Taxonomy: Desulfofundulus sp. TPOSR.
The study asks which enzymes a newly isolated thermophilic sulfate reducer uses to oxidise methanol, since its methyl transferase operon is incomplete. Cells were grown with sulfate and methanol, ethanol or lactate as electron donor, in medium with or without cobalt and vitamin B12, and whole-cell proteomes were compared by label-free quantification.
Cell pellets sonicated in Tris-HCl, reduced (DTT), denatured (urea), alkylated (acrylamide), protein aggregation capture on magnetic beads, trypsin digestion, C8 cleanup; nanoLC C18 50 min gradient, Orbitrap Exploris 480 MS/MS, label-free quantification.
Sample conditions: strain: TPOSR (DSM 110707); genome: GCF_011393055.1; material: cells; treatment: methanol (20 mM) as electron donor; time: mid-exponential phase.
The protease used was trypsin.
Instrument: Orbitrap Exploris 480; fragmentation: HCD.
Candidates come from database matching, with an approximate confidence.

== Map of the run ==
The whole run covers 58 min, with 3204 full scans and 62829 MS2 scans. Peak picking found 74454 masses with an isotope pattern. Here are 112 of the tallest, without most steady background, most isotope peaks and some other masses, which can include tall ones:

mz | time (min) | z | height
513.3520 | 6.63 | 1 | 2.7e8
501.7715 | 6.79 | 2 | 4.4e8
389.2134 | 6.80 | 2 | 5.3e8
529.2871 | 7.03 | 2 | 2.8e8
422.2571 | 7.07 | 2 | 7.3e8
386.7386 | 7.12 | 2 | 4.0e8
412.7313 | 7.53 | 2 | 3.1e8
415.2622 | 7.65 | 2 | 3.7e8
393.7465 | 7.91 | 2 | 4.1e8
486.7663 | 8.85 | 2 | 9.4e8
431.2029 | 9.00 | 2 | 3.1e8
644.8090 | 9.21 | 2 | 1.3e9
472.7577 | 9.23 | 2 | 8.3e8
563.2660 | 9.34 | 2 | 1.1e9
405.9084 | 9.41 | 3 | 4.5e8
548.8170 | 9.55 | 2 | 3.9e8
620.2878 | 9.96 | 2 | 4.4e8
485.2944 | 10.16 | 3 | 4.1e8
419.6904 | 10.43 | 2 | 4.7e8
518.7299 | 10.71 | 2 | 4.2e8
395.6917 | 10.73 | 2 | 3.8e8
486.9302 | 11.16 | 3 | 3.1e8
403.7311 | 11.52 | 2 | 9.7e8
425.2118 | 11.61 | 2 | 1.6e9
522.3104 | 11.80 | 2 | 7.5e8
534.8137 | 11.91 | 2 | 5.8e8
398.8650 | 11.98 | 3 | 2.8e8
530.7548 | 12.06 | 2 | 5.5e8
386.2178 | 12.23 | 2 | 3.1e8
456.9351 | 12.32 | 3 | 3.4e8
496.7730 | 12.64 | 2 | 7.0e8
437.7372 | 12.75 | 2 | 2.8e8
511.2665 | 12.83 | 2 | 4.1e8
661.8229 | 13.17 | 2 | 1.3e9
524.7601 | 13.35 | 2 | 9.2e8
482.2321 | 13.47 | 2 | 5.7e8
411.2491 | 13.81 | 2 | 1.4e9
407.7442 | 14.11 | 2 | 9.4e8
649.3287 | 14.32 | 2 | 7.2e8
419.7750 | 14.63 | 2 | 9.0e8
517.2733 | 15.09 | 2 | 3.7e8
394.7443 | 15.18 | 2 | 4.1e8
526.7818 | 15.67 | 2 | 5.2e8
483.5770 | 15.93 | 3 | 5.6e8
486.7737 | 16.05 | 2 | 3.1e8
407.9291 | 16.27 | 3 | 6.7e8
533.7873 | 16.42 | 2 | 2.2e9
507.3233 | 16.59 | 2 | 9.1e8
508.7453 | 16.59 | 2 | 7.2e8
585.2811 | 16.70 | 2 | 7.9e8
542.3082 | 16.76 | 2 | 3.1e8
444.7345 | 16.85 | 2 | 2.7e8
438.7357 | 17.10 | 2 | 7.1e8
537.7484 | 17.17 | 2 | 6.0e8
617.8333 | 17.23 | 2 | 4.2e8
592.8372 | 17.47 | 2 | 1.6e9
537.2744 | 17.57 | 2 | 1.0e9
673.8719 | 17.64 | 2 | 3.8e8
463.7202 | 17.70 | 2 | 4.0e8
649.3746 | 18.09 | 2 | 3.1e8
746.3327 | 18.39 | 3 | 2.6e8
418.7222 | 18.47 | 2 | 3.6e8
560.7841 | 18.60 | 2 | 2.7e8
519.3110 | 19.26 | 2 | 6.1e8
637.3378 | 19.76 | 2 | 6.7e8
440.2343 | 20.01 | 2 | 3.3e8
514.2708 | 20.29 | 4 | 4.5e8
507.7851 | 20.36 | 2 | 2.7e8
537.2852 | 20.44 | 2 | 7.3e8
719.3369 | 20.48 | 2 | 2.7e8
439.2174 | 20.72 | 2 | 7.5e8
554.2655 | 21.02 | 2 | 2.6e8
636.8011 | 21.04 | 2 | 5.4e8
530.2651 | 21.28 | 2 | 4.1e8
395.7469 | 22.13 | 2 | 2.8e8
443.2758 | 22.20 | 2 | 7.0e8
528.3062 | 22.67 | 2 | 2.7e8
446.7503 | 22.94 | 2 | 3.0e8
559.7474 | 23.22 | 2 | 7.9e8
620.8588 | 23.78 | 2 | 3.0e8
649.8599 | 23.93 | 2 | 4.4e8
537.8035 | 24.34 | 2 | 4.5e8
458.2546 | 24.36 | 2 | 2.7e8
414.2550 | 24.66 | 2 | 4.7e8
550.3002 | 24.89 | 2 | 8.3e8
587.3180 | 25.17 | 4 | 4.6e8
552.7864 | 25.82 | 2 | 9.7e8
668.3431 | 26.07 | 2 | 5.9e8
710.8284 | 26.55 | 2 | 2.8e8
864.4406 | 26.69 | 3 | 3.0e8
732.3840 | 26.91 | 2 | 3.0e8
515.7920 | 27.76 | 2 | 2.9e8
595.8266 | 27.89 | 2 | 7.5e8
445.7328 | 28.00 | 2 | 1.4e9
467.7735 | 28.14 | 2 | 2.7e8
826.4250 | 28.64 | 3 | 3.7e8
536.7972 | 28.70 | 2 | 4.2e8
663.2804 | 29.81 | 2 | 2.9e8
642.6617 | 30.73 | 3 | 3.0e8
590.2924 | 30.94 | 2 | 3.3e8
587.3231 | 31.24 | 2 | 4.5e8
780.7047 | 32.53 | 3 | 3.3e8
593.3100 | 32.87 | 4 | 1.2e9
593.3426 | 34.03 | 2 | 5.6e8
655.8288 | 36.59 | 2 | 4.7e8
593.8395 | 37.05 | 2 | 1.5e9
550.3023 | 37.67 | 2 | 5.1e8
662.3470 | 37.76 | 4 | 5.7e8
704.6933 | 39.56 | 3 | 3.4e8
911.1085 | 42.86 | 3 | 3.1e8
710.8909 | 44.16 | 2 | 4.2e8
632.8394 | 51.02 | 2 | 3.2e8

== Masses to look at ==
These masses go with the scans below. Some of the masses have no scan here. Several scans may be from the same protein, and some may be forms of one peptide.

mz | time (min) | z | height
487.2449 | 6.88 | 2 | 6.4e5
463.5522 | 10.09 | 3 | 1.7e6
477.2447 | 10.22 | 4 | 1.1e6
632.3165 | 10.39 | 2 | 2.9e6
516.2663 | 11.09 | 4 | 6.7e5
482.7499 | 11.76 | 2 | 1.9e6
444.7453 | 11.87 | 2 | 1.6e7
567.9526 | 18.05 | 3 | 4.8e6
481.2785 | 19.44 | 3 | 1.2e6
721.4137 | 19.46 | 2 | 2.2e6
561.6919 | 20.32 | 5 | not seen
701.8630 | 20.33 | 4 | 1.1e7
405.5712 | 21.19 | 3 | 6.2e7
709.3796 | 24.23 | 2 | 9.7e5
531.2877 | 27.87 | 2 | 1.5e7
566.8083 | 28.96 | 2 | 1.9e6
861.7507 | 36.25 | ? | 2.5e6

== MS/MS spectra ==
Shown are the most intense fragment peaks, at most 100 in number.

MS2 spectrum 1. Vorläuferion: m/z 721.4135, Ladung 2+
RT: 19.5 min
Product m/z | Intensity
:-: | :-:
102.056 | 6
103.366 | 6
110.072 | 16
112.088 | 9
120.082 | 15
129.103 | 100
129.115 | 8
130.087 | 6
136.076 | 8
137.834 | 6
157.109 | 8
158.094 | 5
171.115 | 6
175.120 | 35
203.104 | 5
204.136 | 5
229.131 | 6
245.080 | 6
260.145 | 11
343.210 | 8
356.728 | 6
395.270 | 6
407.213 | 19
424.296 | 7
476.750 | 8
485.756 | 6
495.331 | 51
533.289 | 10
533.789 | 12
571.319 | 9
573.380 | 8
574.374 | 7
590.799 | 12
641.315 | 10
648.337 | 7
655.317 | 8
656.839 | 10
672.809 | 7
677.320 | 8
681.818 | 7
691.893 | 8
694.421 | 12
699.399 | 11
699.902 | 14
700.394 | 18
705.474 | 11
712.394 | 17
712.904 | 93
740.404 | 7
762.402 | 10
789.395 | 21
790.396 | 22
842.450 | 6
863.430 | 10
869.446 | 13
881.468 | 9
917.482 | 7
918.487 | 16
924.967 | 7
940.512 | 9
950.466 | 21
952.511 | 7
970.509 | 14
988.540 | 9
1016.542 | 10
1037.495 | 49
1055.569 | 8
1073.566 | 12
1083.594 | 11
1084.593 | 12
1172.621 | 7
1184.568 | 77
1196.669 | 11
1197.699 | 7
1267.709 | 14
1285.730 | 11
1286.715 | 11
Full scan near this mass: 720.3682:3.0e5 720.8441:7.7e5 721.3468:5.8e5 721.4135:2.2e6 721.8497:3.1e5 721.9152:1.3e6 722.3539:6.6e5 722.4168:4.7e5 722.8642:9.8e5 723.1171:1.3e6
Fragment ions: 175.120 [y1] | 573.380 [y5] | 1016.542 [y10] | 1073.566 [y11] | 1172.621 [y12] | 1285.730 [y13] | 740.404 [b8] | 869.446 [b9] | 970.509 [b10] | 485.756 [b10^2] | 1083.594 [b11] | 1196.669 [b12] | 1267.709 [b13] | 157.109 [y1-H2O] | 158.094 [y1-NH3] | 229.131 [y2-NH3] | 1055.569 [y11-H2O] | 476.750 [b10-H2O^2] | 533.289 [b11-H2O^2] | 533.789 [b11-NH3^2] | 129.115 [a1] | 712.394 [parent-H2O^2] | 712.904 [parent-NH3^2] | 102.056 [imm E] | 112.088 [imm R-NH3] | 1084.593 [b11 isotope]
Match: RLVGGAGEETILAR (firm, 99%)

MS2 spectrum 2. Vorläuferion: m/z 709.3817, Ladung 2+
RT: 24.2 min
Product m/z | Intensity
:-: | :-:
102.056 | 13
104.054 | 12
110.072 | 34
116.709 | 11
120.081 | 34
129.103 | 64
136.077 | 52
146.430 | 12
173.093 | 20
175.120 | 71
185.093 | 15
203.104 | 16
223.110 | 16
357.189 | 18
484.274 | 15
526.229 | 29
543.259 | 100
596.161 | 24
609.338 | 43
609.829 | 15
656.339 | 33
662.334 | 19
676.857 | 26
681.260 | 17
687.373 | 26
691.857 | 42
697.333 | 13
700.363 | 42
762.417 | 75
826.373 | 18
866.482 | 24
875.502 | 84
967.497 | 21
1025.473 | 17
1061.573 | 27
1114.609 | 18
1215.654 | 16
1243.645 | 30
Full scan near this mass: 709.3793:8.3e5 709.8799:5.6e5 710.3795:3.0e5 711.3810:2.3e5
Fragment ions: 175.120 [y1] | 762.417 [y6] | 875.502 [y7] | 1061.573 [y9] | 609.338 [y10^2] | 357.189 [b3] | 543.259 [b5] | 656.339 [b6] | 866.482 [b8] | 484.274 [b9^2] | 1114.609 [b10] | 1243.645 [b11] | 526.229 [b5-NH3] | 173.093 [a2] | 700.363 [parent-H2O^2] | 102.056 [imm E] | 120.081 [imm F]
Match: AERADIPLTFER (firm, 99%)

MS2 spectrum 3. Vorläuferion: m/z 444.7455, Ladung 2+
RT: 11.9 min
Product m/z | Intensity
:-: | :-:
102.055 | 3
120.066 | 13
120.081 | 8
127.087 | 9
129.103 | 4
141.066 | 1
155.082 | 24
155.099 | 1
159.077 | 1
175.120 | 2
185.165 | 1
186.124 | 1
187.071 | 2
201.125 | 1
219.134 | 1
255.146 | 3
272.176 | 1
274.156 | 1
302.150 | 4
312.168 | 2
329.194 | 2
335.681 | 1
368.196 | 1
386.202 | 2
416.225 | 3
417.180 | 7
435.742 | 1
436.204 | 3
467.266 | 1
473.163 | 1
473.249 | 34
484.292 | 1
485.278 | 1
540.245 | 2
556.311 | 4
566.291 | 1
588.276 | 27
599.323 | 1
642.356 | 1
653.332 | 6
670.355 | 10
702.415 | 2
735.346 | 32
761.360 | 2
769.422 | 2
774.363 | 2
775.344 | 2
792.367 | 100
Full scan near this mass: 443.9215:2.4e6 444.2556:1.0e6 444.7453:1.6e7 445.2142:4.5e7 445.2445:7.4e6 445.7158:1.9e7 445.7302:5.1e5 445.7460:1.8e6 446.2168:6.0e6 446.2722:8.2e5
Fragment ions: 120.066 [y1] | 219.134 [y2] | 702.415 [y7] | 187.071 [b2] | 386.202 [b4] | 556.311 [b6] | 670.355 [b7] | 335.681 [b7^2] | 769.422 [b8] | 102.055 [y1-H2O] | 201.125 [y2-H2O] | 485.278 [y5-H2O] | 368.196 [b4-H2O] | 653.332 [b7-NH3] | 159.077 [a2] | 642.356 [a7] | 435.742 [parent-H2O^2]
Match: ADKAGLNVT (firm, 99%)

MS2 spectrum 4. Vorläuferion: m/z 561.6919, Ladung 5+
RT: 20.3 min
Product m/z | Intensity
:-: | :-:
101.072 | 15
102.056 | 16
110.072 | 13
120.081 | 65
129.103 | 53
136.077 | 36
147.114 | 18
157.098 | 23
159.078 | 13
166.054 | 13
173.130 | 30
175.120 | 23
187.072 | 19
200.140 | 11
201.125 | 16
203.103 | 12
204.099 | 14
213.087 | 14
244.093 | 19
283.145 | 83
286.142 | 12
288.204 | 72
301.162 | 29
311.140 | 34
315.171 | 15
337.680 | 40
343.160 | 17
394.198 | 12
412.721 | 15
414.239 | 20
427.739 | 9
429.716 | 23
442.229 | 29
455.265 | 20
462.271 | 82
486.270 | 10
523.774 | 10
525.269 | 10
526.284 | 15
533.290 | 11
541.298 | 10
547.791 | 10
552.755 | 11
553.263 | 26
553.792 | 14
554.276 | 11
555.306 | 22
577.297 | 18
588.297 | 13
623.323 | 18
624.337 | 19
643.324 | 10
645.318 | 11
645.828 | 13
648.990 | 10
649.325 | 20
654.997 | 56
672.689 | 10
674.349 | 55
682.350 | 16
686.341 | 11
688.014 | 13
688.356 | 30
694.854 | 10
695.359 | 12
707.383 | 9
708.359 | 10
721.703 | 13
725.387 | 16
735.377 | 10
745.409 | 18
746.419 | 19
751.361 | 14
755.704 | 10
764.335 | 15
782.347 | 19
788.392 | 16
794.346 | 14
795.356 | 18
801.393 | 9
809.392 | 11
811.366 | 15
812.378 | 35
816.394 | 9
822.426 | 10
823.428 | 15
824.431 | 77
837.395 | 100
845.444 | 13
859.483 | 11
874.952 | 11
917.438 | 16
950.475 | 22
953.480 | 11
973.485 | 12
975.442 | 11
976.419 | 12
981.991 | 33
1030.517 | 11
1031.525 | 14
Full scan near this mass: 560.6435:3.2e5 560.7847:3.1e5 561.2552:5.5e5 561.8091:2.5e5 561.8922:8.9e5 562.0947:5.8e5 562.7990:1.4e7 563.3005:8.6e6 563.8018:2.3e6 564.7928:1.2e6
Fragment ions: 175.120 [y1] | 462.271 [y4] | 577.297 [y5] | 674.349 [y6] | 337.680 [y6^2] | 788.392 [y7] | 917.438 [y8] | 1030.517 [y9] | 953.480 [y17^2] | 981.991 [y18^2] | 654.997 [y18^3] | 1031.525 [y19^2] | 688.014 [y19^3] | 721.703 [y20^3] | 157.098 [b2] | 286.142 [b3] | 343.160 [b4] | 442.229 [b5] | 541.298 [b6] | 973.485 [y18-NH3^2] | 624.337 [b7-H2O] | 725.387 [b8-H2O] | 129.103 [a2] | 315.171 [a4] | 414.239 [a5] | 244.093 [int(GEG)] | 102.056 [imm E] | 110.072 [imm H]
Match: VGEGVVTTVGSAESHKHVLENPDSISR (firm, 98%)

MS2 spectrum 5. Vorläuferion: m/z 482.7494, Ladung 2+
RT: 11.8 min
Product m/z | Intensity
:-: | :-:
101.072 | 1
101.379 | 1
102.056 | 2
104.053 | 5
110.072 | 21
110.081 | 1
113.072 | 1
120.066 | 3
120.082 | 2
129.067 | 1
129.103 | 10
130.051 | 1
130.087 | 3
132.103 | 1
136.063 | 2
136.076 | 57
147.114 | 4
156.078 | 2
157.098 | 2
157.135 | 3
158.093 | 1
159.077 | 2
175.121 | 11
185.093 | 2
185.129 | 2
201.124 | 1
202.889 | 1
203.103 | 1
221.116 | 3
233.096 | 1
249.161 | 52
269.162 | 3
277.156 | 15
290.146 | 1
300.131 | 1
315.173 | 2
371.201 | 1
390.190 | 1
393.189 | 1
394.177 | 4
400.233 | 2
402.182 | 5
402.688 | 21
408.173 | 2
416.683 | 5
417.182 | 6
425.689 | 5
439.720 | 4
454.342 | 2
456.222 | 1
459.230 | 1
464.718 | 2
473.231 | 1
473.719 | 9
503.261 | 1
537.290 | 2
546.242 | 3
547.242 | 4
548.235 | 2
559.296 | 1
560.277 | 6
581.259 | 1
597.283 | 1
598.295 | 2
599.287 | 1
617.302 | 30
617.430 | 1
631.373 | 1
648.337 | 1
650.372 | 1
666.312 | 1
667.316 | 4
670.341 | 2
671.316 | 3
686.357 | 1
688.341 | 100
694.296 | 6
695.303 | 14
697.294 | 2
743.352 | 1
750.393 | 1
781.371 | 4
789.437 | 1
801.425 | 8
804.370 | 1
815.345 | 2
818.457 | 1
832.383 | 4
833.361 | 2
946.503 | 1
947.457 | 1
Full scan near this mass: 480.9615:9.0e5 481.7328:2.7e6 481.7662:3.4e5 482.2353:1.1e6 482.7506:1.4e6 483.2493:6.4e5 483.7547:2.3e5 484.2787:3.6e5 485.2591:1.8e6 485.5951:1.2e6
Fragment ions: 175.121 [y1] | 290.146 [y2] | 503.261 [y4] | 560.277 [y5] | 617.302 [y6] | 688.341 [y7] | 801.425 [y8] | 277.156 [b2] | 158.093 [y1-NH3] | 371.201 [y3-H2O] | 599.287 [y6-H2O] | 671.316 [y7-NH3] | 249.161 [a2] | 101.072 [int(AG-CO)] | 129.067 [int(AG)] | 157.135 [int(LA-CO)] | 185.129 [int(LA)] | 300.131 [int(AGGN)] | 136.076 [imm Y]
Match: YLAGGNVDR (firm, 99%)

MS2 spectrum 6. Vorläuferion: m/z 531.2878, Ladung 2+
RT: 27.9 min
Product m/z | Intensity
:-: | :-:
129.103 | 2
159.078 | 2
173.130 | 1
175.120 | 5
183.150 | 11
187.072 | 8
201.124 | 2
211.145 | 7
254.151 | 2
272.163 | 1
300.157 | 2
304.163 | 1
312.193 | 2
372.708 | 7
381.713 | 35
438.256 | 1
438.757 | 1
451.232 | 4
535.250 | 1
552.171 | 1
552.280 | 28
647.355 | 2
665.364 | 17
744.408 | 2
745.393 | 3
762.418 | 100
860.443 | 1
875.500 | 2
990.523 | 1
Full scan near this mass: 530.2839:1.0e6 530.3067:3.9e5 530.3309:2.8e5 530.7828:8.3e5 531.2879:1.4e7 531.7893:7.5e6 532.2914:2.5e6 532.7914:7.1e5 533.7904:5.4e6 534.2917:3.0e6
Compared with scan 2, the neutral mass is about 356.19 Da lighter. Recurring here: scan 2's y1, y6 and y7. Shifted by that mass: scan 2's b5 to 187.072 (b2 here), b6 to 300.157 (b3 here).
Fragment ions: 175.120 [y1] | 304.163 [y2] | 451.232 [y3] | 552.280 [y4] | 665.364 [y5] | 762.418 [y6] | 381.713 [y6^2] | 875.500 [y7] | 438.256 [y7^2] | 990.523 [y8] | 187.072 [b2] | 300.157 [b3] | 535.250 [y4-NH3] | 647.355 [y5-H2O] | 744.408 [y6-H2O] | 745.393 [y6-NH3] | 372.708 [y6-H2O^2] | 159.078 [a2] | 272.163 [a3] | 183.150 [int(IP-CO)] | 211.145 [int(IP)] | 312.193 [int(PLT)] | 438.757 [y7^2 isotope]
Match: ADIPLTFER (firm, 99%)

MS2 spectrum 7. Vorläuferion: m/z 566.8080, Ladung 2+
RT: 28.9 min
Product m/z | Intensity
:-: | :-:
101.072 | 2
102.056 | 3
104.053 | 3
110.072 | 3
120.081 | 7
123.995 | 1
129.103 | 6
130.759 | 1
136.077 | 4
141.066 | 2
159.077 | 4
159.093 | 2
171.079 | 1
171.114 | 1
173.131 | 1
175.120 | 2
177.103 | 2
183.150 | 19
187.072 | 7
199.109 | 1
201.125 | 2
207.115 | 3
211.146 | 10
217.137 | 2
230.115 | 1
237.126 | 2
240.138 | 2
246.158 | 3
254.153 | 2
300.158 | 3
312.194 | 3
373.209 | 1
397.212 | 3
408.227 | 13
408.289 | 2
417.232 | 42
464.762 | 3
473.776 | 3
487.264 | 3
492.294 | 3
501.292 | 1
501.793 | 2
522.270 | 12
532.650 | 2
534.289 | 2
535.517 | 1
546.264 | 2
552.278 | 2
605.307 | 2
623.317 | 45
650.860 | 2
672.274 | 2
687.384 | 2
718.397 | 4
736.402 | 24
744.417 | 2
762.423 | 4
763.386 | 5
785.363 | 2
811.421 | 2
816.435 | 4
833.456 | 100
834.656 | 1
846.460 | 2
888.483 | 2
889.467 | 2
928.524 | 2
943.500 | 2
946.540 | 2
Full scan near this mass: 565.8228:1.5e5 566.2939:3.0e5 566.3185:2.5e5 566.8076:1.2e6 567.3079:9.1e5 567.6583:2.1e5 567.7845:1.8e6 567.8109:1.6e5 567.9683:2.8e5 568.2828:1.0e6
Compared with scan 6, this peptide measures about 71.04 Da heavier. Shared peaks include scan 6's b2 and b3. Moved by the same mass: that scan's y1 to 246.158 (y2 here), y3 to 522.270 (y4 here), y4 to 623.317 (y5 here), y5 to 736.402 (y6 here), y6 to 833.456 (y7 here).
Fragment ions: 246.158 [y2] | 522.270 [y4] | 623.317 [y5] | 736.402 [y6] | 833.456 [y7] | 417.232 [y7^2] | 946.540 [y8] | 473.776 [y8^2] | 187.072 [b2] | 300.158 [b3] | 397.212 [b4] | 605.307 [y5-H2O] | 718.397 [y6-H2O] | 816.435 [y7-NH3] | 408.227 [y7-H2O^2] | 928.524 [y8-H2O] | 159.077 [a2] | 183.150 [int(IP-CO)] | 211.146 [int(IP)] | 312.194 [int(PLT)] | 102.056 [imm E] | 120.081 [imm F]
Match: ADIPLTFERA (firm, 99%)

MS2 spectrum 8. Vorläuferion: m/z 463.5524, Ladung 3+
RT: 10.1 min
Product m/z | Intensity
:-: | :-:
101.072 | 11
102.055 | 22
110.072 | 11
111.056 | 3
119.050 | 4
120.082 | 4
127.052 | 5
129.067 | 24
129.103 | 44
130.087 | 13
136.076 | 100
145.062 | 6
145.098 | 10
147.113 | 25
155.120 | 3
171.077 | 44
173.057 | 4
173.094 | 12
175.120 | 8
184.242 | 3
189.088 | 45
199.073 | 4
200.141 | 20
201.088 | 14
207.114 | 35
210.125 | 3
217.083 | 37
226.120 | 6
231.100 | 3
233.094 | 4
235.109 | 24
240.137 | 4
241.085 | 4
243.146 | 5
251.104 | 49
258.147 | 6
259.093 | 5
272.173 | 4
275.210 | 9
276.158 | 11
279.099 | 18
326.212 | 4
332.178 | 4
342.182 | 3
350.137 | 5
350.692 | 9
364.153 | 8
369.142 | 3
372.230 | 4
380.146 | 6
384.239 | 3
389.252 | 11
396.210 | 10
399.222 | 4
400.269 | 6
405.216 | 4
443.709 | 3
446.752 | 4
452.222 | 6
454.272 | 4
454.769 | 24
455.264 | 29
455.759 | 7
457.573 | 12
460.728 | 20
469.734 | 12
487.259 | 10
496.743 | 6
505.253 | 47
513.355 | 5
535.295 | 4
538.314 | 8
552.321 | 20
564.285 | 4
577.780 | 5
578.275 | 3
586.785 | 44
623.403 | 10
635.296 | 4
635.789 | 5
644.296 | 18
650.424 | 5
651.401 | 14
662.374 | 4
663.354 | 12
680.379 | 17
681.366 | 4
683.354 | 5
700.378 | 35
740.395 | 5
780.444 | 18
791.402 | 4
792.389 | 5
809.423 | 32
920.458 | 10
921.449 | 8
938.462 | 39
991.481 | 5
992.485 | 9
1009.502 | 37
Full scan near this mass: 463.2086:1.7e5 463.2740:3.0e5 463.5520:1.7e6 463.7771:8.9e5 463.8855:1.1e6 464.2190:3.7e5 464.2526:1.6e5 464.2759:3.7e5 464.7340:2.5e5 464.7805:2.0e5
Fragment ions: 147.113 [y1] | 275.210 [y2] | 389.252 [y3] | 552.321 [y4] | 680.379 [y5] | 809.423 [y6] | 405.216 [y6^2] | 938.462 [y7] | 469.734 [y7^2] | 1009.502 [y8] | 505.253 [y8^2] | 586.785 [y9^2] | 644.296 [y10^2] | 217.083 [b2] | 380.146 [b3] | 129.103 [y1-H2O] | 130.087 [y1-NH3] | 372.230 [y3-NH3] | 535.295 [y4-NH3] | 663.354 [y5-NH3] | 332.178 [y5-NH3^2] | 791.402 [y6-H2O] | 792.389 [y6-NH3] | 396.210 [y6-H2O^2] | 920.458 [y7-H2O] | 460.728 [y7-H2O^2] | 991.481 [y8-H2O] | 496.743 [y8-NH3^2] | 577.780 [y9-H2O^2] | 578.275 [y9-NH3^2] | 635.296 [y10-H2O^2] | 635.789 [y10-NH3^2] | 199.073 [b2-H2O] | 189.088 [a2] | 173.094 [int(AE-CO)] | 201.088 [int(AE)] | 207.114 [int(YA-CO)] | 231.100 [int(EE-CO)] | 235.109 [int(YA)] | 241.085 [int(EE-H2O)] | 243.146 [int(NK)] | 251.104 [int(DY-CO)] | 259.093 [int(EE)] | 279.099 [int(DY)] | 350.137 [int(DYA)] | 364.153 [int(YAE)] | 101.072 [imm Q] | 102.055 [imm E] | 136.076 [imm Y]
Match: TDYAEEQYNKK (firm, 99%)

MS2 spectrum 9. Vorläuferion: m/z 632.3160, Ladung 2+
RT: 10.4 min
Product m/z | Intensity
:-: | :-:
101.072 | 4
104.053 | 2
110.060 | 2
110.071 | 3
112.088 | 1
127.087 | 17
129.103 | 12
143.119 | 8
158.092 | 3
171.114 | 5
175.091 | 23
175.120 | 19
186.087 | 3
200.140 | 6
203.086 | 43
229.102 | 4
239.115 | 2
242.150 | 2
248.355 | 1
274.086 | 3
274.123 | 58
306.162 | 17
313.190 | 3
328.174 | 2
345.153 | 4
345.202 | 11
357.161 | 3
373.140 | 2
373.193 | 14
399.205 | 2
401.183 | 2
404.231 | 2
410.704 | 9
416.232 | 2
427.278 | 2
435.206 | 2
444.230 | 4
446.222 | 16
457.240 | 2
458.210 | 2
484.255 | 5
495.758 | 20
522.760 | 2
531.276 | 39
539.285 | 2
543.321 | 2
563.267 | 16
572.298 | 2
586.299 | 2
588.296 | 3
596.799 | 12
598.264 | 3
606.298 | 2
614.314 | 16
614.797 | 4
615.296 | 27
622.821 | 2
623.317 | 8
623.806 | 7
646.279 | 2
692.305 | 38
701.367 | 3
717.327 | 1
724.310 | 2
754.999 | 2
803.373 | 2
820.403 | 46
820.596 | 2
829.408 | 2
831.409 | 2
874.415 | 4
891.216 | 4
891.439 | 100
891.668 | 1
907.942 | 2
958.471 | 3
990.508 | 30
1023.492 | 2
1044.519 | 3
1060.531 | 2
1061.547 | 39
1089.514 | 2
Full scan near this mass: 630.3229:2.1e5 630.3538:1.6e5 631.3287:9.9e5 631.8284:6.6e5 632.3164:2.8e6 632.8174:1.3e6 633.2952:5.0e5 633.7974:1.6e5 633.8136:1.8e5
Fragment ions: 175.120 [y1] | 306.162 [y2] | 435.206 [y3] | 563.267 [y4] | 692.305 [y5] | 820.403 [y6] | 410.704 [y6^2] | 891.439 [y7] | 446.222 [y7^2] | 990.508 [y8] | 495.758 [y8^2] | 1061.547 [y9] | 531.276 [y9^2] | 596.799 [y10^2] | 203.086 [b2] | 274.123 [b3] | 373.193 [b4] | 444.230 [b5] | 701.367 [b7] | 958.471 [b9] | 1089.514 [b10] | 158.092 [y1-NH3] | 803.373 [y6-NH3] | 874.415 [y7-NH3] | 1044.519 [y9-NH3] | 522.760 [y9-NH3^2] | 175.091 [a2] | 416.232 [a5] | 623.317 [parent-H2O^2] | 623.806 [parent-NH3^2] | 143.119 [int(AV-CO)] | 171.114 [int(AV)] | 200.140 [int(AK)] | 242.150 [int(AVA)] | 457.240 [int(AKEQ)] | 101.072 [imm Q] | 104.053 [imm M] | 112.088 [imm R-NH3]
Match: AMAVAKEQEMR (firm, 99%)

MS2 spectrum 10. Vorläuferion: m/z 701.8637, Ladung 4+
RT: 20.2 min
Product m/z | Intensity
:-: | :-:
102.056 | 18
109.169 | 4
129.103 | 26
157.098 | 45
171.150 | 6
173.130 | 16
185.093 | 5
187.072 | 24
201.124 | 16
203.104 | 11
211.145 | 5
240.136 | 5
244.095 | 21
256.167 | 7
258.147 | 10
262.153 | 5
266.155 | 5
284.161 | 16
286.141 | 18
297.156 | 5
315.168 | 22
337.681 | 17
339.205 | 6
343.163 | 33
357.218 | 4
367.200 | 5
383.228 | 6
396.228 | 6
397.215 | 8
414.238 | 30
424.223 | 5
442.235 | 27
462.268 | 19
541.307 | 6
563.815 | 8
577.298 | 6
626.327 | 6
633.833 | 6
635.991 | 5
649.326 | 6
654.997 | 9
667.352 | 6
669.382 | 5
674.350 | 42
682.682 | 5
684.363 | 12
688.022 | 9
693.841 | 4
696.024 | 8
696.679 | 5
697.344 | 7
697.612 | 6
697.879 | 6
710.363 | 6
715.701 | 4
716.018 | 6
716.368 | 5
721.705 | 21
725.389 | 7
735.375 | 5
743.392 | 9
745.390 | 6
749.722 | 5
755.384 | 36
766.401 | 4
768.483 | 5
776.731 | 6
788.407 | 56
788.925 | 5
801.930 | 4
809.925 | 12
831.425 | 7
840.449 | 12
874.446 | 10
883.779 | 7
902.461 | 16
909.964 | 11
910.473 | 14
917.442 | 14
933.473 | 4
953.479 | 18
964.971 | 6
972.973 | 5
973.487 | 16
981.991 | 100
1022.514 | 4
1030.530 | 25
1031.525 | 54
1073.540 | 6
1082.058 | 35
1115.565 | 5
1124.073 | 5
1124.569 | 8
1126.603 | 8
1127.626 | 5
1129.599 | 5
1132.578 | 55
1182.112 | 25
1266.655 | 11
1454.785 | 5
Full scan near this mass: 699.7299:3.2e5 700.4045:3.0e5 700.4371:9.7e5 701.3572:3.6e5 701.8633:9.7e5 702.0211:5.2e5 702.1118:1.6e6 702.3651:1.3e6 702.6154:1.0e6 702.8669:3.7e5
Same neutral mass as scan 4, in a different charge state and at about the same time. Recurring here: that scan's y8, y9, y17^2, y18^2, y18^3, y19^2, y19^3 and y20^3.
Fragment ions: 262.153 [y2] | 462.268 [y4] | 577.298 [y5] | 674.350 [y6] | 337.681 [y6^2] | 917.442 [y8] | 1030.530 [y9] | 1129.599 [y10] | 1266.655 [y11] | 633.833 [y11^2] | 697.879 [y12^2] | 766.401 [y13^2] | 809.925 [y14^2] | 874.446 [y15^2] | 909.964 [y16^2] | 953.479 [y17^2] | 635.991 [y17^3] | 981.991 [y18^2] | 654.997 [y18^3] | 1031.525 [y19^2] | 688.022 [y19^3] | 1082.058 [y20^2] | 721.705 [y20^3] | 1132.578 [y21^2] | 755.384 [y21^3] | 1182.112 [y22^2] | 788.407 [y22^3] | 840.449 [y24^3] | 902.461 [y26^3] | 157.098 [b2] | 286.141 [b3] | 343.163 [b4] | 442.235 [b5] | 541.307 [b6] | 743.392 [b8] | 972.973 [y18-H2O^2] | 973.487 [y18-NH3^2] | 1022.514 [y19-H2O^2] | 1073.540 [y20-NH3^2] | 1124.073 [y21-NH3^2] | 424.223 [b5-H2O] | 725.389 [b8-H2O] | 129.103 [a2] | 258.147 [a3] | 315.168 [a4] | 414.238 [a5] | 697.612 [parent-NH3^4] | 173.130 [int(VT-CO)] | 185.093 [int(TT-H2O)] | 187.072 [int(GE)] | 201.124 [int(VT)] | 203.104 [int(TT)] | 244.095 [int(EN)] | 256.167 [int(GVV)] | 357.218 [int(GVVT)] | 102.056 [imm E] | 910.473 [y16^2 isotope] | 1124.569 [y21-NH3^2 isotope]
Match: VGEGVVTTVGSAESHKHVLENPDSISR (firm, 99%)

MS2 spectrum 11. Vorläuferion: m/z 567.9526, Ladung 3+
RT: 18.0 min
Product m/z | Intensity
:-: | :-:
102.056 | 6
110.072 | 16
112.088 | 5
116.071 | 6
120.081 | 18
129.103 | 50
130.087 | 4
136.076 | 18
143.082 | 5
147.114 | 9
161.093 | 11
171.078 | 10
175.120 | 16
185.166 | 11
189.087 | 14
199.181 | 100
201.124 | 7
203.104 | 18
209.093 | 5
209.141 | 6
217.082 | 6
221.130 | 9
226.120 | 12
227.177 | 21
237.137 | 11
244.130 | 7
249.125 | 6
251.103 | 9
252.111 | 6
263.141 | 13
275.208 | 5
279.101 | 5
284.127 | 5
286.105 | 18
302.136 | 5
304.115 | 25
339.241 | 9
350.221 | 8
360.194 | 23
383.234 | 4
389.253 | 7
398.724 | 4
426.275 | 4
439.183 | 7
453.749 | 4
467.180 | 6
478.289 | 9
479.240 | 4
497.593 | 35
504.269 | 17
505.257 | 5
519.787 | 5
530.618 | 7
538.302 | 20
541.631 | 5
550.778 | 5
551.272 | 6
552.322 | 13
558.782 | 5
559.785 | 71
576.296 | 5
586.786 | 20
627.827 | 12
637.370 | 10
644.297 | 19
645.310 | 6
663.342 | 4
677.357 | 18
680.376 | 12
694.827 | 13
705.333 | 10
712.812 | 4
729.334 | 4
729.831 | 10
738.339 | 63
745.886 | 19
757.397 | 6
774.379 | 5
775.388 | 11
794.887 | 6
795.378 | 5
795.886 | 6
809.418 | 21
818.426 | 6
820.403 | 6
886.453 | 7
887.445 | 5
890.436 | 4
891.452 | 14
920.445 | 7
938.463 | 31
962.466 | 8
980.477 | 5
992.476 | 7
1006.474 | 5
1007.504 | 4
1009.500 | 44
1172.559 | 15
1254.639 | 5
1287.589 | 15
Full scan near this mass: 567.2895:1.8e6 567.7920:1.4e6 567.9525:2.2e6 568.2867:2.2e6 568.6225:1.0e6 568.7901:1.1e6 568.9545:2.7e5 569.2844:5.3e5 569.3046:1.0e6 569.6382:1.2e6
Against scan 8, the neutral mass is about 313.20 Da heavier. Shared peaks include that scan's y4, y5, y6, y7, y8, y8^2, y9^2 and y10^2.
Fragment ions: 147.114 [y1] | 275.208 [y2] | 389.253 [y3] | 552.322 [y4] | 680.376 [y5] | 809.418 [y6] | 938.463 [y7] | 1009.500 [y8] | 505.257 [y8^2] | 1172.559 [y9] | 586.786 [y9^2] | 1287.589 [y10] | 644.297 [y10^2] | 694.827 [y11^2] | 738.339 [y12^2] | 794.887 [y13^2] | 227.177 [b2] | 129.103 [y1-H2O] | 130.087 [y1-NH3] | 663.342 [y5-NH3] | 920.445 [y7-H2O] | 992.476 [y8-NH3] | 729.334 [y12-H2O^2] | 729.831 [y12-NH3^2] | 199.181 [a2] | 286.105 [int(STD-H2O)] | 304.115 [int(STD)] | 467.180 [int(STDY)] | 102.056 [imm E] | 136.076 [imm Y]
Match: LISTDYAEEQYNKK (firm, 99%)

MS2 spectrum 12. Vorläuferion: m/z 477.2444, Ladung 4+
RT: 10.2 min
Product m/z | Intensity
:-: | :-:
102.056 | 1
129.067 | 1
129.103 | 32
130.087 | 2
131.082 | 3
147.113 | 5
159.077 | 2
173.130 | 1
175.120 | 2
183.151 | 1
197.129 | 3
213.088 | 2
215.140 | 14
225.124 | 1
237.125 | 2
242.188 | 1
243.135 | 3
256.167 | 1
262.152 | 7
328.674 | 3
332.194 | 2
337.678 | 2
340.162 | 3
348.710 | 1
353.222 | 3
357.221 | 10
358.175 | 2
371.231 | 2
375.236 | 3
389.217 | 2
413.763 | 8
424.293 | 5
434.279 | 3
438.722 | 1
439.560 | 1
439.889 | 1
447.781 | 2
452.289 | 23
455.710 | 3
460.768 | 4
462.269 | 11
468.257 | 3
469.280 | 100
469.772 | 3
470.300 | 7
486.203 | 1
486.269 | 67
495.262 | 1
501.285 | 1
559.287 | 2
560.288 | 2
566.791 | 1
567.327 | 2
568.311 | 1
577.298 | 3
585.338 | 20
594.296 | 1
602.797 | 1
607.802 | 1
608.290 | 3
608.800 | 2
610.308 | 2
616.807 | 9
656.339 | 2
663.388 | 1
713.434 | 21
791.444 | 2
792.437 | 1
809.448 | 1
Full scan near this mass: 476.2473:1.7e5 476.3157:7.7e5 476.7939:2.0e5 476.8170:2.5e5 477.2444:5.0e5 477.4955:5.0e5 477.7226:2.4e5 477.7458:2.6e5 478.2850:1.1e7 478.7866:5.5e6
Compared with scan 4, this peptide measures about 898.47 Da lighter. Recurring here: that scan's y1, y4, y5 and y6^2.
Fragment ions: 175.120 [y1] | 262.152 [y2] | 375.236 [y3] | 462.269 [y4] | 577.298 [y5] | 337.678 [y6^2] | 159.077 [b2] | 438.722 [b8^2] | 495.262 [b9^2] | 616.807 [b11^2] | 559.287 [y5-H2O] | 656.339 [y6-H2O] | 328.674 [y6-H2O^2] | 607.802 [b11-H2O^2] | 608.290 [b11-NH3^2] | 131.082 [a2] | 102.056 [imm E]
Match: SAESHKHVLENPDSISR (good, 90%)

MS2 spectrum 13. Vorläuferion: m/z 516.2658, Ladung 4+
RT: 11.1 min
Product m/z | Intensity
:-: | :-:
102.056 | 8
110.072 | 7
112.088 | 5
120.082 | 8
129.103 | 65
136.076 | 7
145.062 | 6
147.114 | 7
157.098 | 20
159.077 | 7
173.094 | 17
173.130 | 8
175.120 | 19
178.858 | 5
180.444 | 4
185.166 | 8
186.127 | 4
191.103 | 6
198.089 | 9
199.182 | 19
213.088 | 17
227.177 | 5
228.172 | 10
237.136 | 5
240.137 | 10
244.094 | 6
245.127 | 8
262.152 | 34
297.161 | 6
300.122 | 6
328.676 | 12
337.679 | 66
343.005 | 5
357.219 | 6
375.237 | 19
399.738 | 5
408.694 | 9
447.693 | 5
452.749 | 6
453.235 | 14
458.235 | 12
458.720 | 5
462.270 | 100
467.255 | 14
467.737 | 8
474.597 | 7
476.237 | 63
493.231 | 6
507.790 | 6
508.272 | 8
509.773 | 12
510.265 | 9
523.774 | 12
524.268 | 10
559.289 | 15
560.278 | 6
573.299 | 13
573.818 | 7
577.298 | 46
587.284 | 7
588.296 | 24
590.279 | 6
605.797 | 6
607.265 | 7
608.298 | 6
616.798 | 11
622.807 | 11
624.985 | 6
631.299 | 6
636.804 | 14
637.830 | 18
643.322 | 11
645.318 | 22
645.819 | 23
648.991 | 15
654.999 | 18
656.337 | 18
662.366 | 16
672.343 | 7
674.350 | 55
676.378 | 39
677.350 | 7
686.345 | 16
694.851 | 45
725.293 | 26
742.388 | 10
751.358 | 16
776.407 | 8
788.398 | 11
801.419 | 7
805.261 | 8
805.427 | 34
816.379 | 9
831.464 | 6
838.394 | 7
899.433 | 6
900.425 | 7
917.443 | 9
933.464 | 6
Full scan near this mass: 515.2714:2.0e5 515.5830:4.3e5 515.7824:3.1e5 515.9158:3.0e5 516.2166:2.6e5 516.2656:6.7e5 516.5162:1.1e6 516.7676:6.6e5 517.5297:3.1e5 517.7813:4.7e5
Relative to scan 12, this peptide measures about 156.09 Da heavier. The peaks in common include scan 12's y1, y2, y3, y4, y5 and y6^2. Moved by the same mass, divided by the ion's charge: that scan's b11^2 to 694.851 (b13^2 here).
Fragment ions: 175.120 [y1] | 262.152 [y2] | 375.237 [y3] | 462.270 [y4] | 577.298 [y5] | 674.350 [y6] | 337.679 [y6^2] | 788.398 [y7] | 917.443 [y8] | 654.999 [y18^3] | 157.098 [b2] | 933.464 [b9] | 637.830 [b12^2] | 694.851 [b13^2] | 245.127 [y2-NH3] | 559.289 [y5-H2O] | 560.278 [y5-NH3] | 656.337 [y6-H2O] | 328.676 [y6-H2O^2] | 899.433 [y8-H2O] | 801.419 [y14-NH3^2] | 297.161 [b4-H2O] | 458.720 [b9-NH3^2] | 686.345 [b13-NH3^2] | 129.103 [a2] | 145.062 [int(GS)] | 159.077 [int(SA)] | 213.088 [int(PD)] | 237.136 [int(HV)] | 244.094 [int(EN)] | 300.122 [int(PDS)] | 102.056 [imm E] | 110.072 [imm H] | 112.088 [imm R-NH3]
Match: VGSAESHKHVLENPDSISR (firm, 99%)

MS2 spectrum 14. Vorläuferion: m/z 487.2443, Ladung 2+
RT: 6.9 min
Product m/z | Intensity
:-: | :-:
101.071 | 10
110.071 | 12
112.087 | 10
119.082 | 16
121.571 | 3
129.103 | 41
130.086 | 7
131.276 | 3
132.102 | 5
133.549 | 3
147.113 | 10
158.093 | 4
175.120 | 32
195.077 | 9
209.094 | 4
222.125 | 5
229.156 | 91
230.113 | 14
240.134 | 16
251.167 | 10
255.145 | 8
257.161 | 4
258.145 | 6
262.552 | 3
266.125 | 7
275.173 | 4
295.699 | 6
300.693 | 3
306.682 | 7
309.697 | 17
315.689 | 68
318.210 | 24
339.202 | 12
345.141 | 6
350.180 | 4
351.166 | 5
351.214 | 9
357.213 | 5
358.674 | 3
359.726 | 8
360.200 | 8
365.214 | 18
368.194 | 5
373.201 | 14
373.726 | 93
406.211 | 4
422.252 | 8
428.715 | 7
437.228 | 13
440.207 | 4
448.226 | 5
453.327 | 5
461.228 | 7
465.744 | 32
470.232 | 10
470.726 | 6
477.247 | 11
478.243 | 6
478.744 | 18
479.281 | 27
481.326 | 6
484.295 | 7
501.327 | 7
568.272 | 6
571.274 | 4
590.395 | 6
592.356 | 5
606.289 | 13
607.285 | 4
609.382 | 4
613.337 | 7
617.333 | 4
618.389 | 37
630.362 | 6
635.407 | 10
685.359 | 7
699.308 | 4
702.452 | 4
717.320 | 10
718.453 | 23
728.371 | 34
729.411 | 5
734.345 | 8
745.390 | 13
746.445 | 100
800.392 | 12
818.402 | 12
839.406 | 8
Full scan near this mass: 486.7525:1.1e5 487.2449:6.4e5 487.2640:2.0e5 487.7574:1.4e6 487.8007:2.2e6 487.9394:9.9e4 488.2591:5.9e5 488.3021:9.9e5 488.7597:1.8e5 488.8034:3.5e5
Fragment ions: 147.113 [y1] | 275.173 [y2] | 406.211 [y3] | 477.247 [y4] | 606.289 [y5] | 734.345 [y6] | 240.134 [b2] | 368.194 [b3] | 568.272 [b5] | 699.308 [b6] | 129.103 [y1-H2O] | 130.086 [y1-NH3] | 257.161 [y2-H2O] | 258.145 [y2-NH3] | 717.320 [y6-NH3] | 358.674 [y6-H2O^2] | 222.125 [b2-H2O] | 350.180 [b3-H2O] | 351.166 [b3-NH3] | 478.243 [parent-H2O^2] | 101.071 [imm Q]
Match: [Gln->pyro-Glu]-QKQEAMQK (good, 90%)

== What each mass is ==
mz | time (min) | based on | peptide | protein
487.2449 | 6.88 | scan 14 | [Gln->pyro-Glu]-QKQEAMQK | Uncharacterized protein (A0A1M6L3V4)
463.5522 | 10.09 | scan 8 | TDYAEEQYNKK | Uncharacterized protein (A0A1M6L3V4)
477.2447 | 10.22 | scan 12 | SAESHKHVLENPDSISR | floA
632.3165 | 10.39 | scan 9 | AMAVAKEQEMR | floA
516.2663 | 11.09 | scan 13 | VGSAESHKHVLENPDSISR | floA
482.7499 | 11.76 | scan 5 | YLAGGNVDR | floA
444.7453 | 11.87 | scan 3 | ADKAGLNVT | floA
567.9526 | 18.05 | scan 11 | LISTDYAEEQYNKK | Uncharacterized protein (A0A1M6L3V4)
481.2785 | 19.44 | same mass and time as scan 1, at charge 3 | RLVGGAGEETILAR | floA
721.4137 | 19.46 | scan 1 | RLVGGAGEETILAR | floA
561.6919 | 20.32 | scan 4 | VGEGVVTTVGSAESHKHVLENPDSISR | floA
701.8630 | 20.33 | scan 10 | VGEGVVTTVGSAESHKHVLENPDSISR | floA
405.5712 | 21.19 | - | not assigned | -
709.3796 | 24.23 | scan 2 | AERADIPLTFER | floA
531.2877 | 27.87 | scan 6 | ADIPLTFER | floA
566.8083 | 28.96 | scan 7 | ADIPLTFERA | floA
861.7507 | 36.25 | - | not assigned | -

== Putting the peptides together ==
- Scans 1, 2, 3, 4, 5, 6, 7, 9, 10, 12 and 13: 10 peptides of Flotillin-like protein FloA (floA, A0A1M6AAI3, Desulfofundulus thermosubterraneus). These scans cover residues 67-75, 83-91, 99-111, 163-203 and 257-267 of its 338 residues.
- Scans 8, 11 and 14: 3 peptides of Uncharacterized protein (SAMN02745219_03042, A0A1M6L3V4, Desulfofundulus thermosubterraneus). These scans cover residues 67-88 of its 90 residues.